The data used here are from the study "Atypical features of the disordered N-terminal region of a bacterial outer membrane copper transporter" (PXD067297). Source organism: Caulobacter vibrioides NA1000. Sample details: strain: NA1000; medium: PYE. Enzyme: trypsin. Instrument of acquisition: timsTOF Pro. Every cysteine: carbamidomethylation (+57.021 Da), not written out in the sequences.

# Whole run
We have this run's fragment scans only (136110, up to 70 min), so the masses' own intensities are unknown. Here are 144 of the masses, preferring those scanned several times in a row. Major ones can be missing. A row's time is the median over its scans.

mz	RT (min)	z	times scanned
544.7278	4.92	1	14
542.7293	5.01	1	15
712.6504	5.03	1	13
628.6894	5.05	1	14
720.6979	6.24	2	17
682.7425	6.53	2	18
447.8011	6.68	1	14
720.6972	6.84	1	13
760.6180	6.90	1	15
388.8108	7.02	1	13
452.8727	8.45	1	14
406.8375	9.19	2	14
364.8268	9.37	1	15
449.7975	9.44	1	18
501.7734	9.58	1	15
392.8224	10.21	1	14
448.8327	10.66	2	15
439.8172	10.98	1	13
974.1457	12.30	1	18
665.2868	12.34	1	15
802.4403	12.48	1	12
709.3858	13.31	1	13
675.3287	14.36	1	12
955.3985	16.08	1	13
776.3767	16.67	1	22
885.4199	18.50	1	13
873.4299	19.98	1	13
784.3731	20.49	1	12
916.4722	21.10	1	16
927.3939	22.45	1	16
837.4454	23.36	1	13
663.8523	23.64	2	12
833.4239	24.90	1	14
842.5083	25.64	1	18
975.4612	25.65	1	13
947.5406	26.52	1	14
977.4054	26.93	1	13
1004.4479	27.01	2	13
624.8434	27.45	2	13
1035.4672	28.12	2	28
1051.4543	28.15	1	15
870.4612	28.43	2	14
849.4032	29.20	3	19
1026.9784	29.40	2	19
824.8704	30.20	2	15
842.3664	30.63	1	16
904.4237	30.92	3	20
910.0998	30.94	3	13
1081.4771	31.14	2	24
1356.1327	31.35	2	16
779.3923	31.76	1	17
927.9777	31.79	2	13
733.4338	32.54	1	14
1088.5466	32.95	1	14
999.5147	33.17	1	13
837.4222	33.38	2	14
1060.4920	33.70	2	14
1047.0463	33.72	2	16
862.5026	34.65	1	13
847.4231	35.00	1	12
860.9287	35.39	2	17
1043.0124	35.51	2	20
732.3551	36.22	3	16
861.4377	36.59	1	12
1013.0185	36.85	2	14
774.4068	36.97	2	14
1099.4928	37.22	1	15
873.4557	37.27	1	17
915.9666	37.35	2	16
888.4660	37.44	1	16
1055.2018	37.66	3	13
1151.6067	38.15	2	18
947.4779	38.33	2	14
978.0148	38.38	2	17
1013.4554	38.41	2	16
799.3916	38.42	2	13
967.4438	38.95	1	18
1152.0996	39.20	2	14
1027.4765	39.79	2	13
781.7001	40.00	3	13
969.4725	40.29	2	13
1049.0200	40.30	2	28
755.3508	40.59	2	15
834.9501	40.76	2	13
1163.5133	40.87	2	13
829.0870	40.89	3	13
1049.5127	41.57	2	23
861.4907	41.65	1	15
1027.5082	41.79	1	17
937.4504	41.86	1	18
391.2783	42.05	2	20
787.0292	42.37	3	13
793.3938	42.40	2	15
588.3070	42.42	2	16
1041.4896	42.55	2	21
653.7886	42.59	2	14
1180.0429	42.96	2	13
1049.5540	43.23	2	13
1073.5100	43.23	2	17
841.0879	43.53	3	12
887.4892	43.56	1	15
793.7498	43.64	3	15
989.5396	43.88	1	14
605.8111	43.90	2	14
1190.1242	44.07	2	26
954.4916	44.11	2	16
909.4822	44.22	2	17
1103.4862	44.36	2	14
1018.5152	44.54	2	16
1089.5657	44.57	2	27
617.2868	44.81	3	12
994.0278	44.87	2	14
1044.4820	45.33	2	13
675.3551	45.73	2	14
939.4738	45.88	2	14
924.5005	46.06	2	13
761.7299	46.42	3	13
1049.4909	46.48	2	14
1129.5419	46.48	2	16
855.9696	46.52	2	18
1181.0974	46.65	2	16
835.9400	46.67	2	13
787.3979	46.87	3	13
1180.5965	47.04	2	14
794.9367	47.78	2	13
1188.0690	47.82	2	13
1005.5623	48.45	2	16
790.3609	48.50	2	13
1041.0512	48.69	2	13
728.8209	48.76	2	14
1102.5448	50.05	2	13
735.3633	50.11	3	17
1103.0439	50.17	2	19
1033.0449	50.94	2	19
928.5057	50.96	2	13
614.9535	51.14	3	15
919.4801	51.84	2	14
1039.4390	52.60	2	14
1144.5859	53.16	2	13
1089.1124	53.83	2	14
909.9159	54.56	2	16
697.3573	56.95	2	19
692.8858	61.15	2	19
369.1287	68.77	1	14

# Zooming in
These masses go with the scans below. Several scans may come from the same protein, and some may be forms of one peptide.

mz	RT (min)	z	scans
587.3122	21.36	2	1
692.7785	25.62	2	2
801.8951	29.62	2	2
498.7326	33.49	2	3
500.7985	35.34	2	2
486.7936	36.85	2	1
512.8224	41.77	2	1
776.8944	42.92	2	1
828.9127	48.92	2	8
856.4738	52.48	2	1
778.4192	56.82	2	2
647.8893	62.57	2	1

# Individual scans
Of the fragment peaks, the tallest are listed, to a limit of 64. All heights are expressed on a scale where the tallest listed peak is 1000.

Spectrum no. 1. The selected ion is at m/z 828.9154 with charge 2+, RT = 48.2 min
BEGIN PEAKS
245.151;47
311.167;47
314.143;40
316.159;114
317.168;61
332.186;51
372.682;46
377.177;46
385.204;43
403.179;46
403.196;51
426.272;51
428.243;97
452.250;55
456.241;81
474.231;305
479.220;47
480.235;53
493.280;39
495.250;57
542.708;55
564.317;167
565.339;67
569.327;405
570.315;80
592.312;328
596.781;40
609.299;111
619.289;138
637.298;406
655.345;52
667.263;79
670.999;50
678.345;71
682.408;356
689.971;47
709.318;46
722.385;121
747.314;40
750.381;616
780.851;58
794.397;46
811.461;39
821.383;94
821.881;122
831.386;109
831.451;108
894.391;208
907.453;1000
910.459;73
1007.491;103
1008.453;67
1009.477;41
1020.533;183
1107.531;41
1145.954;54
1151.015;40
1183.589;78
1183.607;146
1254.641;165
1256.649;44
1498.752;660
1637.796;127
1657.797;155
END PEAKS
Possible sequences:
- ASPFAYLPSDLYGQK - 0.99
Protein: TolA protein (tolA, A0A0H3CD06)
Peak identities:
y3	332.186
b4	403.196
b5	474.231
y4	495.250
y10++	592.312
a6	609.299
b6-H2O	619.289
b6	637.298
a7	722.385
b7	750.381
y8	907.453
y9	1020.533
y10	1183.607
y11	1254.641
y13	1498.752

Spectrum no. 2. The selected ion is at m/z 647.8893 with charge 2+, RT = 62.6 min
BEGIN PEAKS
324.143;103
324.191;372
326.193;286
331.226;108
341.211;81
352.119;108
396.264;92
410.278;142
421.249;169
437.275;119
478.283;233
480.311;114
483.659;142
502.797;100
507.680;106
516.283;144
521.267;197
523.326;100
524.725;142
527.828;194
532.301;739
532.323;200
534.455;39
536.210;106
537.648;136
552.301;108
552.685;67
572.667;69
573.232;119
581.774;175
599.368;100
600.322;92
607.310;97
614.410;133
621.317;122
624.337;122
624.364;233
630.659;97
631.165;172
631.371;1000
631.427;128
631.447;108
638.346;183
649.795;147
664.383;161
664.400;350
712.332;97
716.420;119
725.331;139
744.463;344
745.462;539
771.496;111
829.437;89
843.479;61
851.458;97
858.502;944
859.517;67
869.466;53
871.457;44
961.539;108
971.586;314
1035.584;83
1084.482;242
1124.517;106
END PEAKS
Possible sequences:
- [-17.0265]-QIVLNLVSNALK - 0.99
Protein: Histidine protein kinase DivJ (divJ, Q03228)
Peak identities:
b3	324.191
b4	437.275
y5	532.301
y6	631.371
b6	664.400
y7	744.463
b7-H2O	745.462
y8	858.502
y9	971.586
b10	1035.584

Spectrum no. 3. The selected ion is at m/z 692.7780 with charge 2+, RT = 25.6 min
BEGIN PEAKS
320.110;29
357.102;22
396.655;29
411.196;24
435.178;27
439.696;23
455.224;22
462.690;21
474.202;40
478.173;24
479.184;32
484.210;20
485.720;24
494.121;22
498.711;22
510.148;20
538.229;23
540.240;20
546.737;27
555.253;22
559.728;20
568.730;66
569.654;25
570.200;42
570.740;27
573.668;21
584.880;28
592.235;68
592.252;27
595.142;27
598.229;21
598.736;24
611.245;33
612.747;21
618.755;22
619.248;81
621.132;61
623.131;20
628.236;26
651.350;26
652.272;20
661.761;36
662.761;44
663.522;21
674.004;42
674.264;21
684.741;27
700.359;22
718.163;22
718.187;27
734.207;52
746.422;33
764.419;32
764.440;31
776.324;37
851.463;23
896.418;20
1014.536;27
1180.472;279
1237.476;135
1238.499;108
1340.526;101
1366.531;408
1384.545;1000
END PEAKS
Possible sequences: unidentified

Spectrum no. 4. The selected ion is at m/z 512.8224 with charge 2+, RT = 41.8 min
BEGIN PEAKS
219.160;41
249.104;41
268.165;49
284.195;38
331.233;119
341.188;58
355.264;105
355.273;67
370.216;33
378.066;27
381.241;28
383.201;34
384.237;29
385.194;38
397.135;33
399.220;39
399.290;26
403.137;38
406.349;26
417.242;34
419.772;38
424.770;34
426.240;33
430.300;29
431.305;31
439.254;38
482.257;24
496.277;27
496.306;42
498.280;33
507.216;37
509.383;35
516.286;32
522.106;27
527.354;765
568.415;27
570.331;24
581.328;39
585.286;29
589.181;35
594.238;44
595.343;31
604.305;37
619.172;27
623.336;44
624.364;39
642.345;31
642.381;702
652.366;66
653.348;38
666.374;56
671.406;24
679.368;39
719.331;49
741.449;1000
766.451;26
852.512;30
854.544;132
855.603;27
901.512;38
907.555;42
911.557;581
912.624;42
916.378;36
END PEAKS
Possible sequences:
- LGLVDPVALK - 0.99
Protein: S-adenosylmethionine-dependent methyltransferase related protein (flmE, A0A0H3CB26)
Peak identities:
PVA internal	268.165
b3	284.195
y3	331.233
y4	430.300
y5	527.354
b6	595.343
y6-H2O	624.364
y6	642.381
y7	741.449
y9	911.557

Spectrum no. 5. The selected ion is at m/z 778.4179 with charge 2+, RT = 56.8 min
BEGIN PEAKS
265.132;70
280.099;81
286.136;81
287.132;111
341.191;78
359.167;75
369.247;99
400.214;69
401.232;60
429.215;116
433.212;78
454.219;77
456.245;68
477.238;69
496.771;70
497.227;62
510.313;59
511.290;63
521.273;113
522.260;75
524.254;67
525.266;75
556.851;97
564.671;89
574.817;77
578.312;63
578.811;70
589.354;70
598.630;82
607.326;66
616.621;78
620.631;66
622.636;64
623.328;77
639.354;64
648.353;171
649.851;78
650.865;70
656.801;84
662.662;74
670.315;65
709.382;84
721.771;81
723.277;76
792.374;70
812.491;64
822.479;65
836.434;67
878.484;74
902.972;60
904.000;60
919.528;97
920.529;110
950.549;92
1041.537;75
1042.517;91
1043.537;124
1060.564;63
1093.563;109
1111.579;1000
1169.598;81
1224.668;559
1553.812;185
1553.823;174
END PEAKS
Possible sequences:
- FGATPLPVDAAALAIE - 0.55
- other - 0.45
Protein: 3-deoxy-D-manno-octulosonic acid transferase (CCNA_00304, A0A0H3C6H2), if the peptide is right
Peak identities:
b4-H2O	359.167
ALAI internal	369.247
PVDAAA internal	525.266
b12-H2O	1093.563
b12	1111.579
b13	1224.668

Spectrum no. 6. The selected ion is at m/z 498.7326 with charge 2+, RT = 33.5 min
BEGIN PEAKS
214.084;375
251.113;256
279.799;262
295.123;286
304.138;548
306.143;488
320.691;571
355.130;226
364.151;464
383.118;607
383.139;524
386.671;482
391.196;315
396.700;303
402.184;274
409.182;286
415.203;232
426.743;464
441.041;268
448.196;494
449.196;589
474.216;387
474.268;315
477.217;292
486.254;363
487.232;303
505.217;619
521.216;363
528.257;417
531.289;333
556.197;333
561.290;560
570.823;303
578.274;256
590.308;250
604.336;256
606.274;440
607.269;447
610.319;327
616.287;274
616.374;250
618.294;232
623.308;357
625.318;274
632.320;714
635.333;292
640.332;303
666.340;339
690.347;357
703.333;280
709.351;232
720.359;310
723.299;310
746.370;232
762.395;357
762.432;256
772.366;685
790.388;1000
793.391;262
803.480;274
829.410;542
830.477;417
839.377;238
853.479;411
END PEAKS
Possible sequences:
- TGFYHIAMG - 0.55
- other - 0.45
Protein: 1-acyl-sn-glycerol-3-phosphate acyltransferase (CCNA_01977, A0A0H3C8N9), if the peptide is right
Peak identities:
b3	306.143
y4	391.196
y5	528.257
b5	606.274
b7-H2O	772.366
b7	790.388

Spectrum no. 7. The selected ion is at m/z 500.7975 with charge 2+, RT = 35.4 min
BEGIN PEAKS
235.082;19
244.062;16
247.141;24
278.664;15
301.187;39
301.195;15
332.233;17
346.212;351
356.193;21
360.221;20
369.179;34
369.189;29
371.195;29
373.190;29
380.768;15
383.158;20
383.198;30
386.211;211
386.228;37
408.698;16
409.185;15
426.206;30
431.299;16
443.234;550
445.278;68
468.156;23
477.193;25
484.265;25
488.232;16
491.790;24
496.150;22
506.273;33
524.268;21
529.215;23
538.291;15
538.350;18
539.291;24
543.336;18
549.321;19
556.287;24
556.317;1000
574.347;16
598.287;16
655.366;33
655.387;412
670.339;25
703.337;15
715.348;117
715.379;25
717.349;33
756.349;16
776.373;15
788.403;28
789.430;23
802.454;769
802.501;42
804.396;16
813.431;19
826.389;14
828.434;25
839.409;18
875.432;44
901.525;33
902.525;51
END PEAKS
Possible sequences:
- VVFVIGPGGR - 0.99
Protein: TolA protein (tolA, A0A0H3CD06)
Peak identities:
VF internal	247.141
y6++	278.664
b3	346.212
y4-NH3	369.189
y4	386.211
y5-NH3	426.206
y5	443.234
b4	445.278
p-H2O++	491.790
y6-NH3	539.291
y6	556.317
y7	655.387
y8	802.454
y9	901.525

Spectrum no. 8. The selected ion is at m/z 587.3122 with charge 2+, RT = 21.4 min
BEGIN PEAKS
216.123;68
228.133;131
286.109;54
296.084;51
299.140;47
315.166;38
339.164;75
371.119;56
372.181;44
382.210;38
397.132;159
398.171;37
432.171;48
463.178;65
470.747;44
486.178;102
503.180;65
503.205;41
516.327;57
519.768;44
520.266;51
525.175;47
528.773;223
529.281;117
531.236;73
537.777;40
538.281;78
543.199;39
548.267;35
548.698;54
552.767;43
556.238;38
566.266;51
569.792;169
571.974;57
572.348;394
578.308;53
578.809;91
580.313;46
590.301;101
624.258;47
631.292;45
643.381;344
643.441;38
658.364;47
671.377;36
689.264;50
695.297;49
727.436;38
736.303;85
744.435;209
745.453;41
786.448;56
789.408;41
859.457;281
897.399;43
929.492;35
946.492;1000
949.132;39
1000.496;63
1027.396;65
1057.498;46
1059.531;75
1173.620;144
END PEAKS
Possible sequences:
- VQSDTAGVQLR - 0.99
Protein: Histidine protein kinase DivJ (divJ, Q03228)
Peak identities:
b2	228.133
b3	315.166
QSDT internal	432.171
y10-H2O++	528.773
b5	531.236
y10++	537.777
y5	572.348
p-H2O++	578.308
y6	643.381
y7	744.435
y8	859.457
y9	946.492
p	1173.620

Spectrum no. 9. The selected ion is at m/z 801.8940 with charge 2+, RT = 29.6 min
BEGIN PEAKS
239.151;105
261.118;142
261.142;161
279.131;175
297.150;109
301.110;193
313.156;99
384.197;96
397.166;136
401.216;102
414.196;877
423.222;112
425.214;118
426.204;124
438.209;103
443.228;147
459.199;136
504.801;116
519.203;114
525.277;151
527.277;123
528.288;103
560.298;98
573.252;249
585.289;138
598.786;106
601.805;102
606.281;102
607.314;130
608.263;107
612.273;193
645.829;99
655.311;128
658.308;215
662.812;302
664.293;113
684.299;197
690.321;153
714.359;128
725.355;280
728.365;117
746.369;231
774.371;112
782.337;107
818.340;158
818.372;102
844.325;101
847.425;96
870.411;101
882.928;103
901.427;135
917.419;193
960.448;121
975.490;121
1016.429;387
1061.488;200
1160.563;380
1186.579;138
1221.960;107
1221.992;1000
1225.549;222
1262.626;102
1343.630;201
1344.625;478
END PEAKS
Possible sequences:
- GGQVTVTAHGYDGVLE - 0.75
- other - 0.25
Protein: Histidine protein kinase DivJ (divJ, Q03228), if the peptide is right
Peak identities:
y2	261.142
b5-H2O	425.214
b5-NH3	426.204
b5	443.228
b6-NH3	525.277
b14-H2O++	662.812
b15++	728.365
y9	960.448
y10	1061.488
y11	1160.563
b13-H2O	1225.549

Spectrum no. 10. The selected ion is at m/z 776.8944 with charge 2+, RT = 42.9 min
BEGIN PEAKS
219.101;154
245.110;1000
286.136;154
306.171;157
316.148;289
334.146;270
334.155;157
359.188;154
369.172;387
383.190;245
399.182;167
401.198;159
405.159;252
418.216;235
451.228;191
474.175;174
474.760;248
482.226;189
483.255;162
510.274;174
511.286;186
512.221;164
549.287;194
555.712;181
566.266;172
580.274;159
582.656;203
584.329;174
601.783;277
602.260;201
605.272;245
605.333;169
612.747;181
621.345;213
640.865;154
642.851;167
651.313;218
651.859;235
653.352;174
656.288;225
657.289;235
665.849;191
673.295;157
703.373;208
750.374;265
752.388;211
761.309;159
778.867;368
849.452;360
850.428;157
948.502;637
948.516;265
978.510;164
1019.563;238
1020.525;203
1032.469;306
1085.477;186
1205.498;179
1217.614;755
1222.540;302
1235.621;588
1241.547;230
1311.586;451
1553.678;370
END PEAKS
Possible sequences:
- APGQPAEVVVADTLGE - 0.90
Protein: 3-deoxy-D-manno-octulosonic acid transferase (CCNA_00304, A0A0H3C6H2)
Peak identities:
y4-H2O	401.198
b5	451.228
PGQPAE internal	580.274
y6	605.272
b7	651.313
b8	750.374
b9	849.452
b10	948.516
b11	1019.563
b13-H2O	1217.614
b13	1235.621

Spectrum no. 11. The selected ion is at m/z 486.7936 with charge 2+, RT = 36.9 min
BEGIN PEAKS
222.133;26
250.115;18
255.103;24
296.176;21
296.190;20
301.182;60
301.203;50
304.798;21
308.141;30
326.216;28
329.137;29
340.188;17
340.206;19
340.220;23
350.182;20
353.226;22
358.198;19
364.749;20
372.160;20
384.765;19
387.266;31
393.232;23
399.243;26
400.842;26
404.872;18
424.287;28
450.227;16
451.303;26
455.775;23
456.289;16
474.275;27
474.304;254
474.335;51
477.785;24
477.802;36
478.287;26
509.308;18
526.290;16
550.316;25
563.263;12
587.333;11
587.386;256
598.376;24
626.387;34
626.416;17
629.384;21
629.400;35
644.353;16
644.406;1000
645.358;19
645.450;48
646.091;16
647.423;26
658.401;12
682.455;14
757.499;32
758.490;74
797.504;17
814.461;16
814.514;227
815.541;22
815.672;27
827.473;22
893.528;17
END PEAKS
Possible sequences:
- GTGLGLSLVR - 0.99
Protein: Histidine protein kinase DivJ (divJ, Q03228)
Peak identities:
y3	387.266
y8-NH3++	399.243
y4-H2O	456.289
y4	474.304
p-H2O++	477.785
p-NH3++	478.287
y5	587.386
y6	644.406
y7	757.499
y8	814.514

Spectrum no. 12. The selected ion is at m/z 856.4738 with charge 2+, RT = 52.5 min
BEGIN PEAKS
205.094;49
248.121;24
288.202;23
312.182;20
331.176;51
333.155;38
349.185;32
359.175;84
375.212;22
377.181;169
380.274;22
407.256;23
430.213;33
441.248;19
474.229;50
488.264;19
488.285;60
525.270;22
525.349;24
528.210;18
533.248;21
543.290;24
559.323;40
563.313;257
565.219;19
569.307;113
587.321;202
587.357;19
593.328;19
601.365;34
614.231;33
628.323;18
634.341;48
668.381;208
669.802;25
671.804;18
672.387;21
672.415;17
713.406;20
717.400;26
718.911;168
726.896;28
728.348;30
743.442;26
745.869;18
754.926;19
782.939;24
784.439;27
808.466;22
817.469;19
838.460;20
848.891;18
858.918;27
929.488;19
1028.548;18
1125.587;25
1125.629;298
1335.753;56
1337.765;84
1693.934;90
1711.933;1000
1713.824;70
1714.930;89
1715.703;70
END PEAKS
Possible sequences:
- FGATPLPVDAAALAIER - 0.98
Protein: 3-deoxy-D-manno-octulosonic acid transferase (CCNA_00304, A0A0H3C6H2)
Peak identities:
b2	205.094
a4	349.185
b4-H2O	359.175
b4	377.181
b5	474.229
y4	488.285
PVDAAA internal	525.270
a6	559.323
y11++	563.313
b6-H2O	569.307
b6	587.321
PLPVDA internal	593.328
y5	601.365
y13++	668.381
y6	672.415
y14++	718.911
y7	743.442
y16++	782.939
y9	929.488
y11	1125.629
y13	1335.753
p	1711.933

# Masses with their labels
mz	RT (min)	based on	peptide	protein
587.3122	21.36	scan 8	VQSDTAGVQLR	divJ
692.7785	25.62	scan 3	no label	-
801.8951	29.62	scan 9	GGQVTVTAHGYDGVLE (uncertain)	divJ, if the peptide is right
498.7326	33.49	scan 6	TGFYHIAMG (uncertain)	1-acyl-sn-glycerol-3-phosphate acyltransferase (A0A0H3C8N9), if the peptide is right
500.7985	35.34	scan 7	VVFVIGPGGR	tolA
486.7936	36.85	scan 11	GTGLGLSLVR	divJ
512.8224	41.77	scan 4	LGLVDPVALK	flmE
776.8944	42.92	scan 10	APGQPAEVVVADTLGE	3-deoxy-D-manno-octulosonic acid transferase (A0A0H3C6H2)
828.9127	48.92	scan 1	ASPFAYLPSDLYGQK	tolA
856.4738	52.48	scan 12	FGATPLPVDAAALAIER	3-deoxy-D-manno-octulosonic acid transferase (A0A0H3C6H2)
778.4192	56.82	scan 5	FGATPLPVDAAALAIE (uncertain)	3-deoxy-D-manno-octulosonic acid transferase (A0A0H3C6H2), if the peptide is right
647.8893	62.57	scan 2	[-17.0265]-QIVLNLVSNALK	divJ

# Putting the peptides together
- Scans 1 and 7: 2 peptides of TolA protein (tolA, A0A0H3CD06). These scans cover residues 203-212 and 243-257 of its 270 residues.
- Scans 2, 8 and 11: 3 peptides of Histidine protein kinase DivJ (divJ, Q03228). These scans cover residues 420-430, 449-460 and 514-523 of its 597 residues. Scan 9 may belong here too.
- Scans 10 and 12: 2 peptides of 3-deoxy-D-manno-octulosonic acid transferase (CCNA_00304, A0A0H3C6H2). These scans cover residues 220-236 and 300-315 of its 425 residues. Scan 5 may belong here too.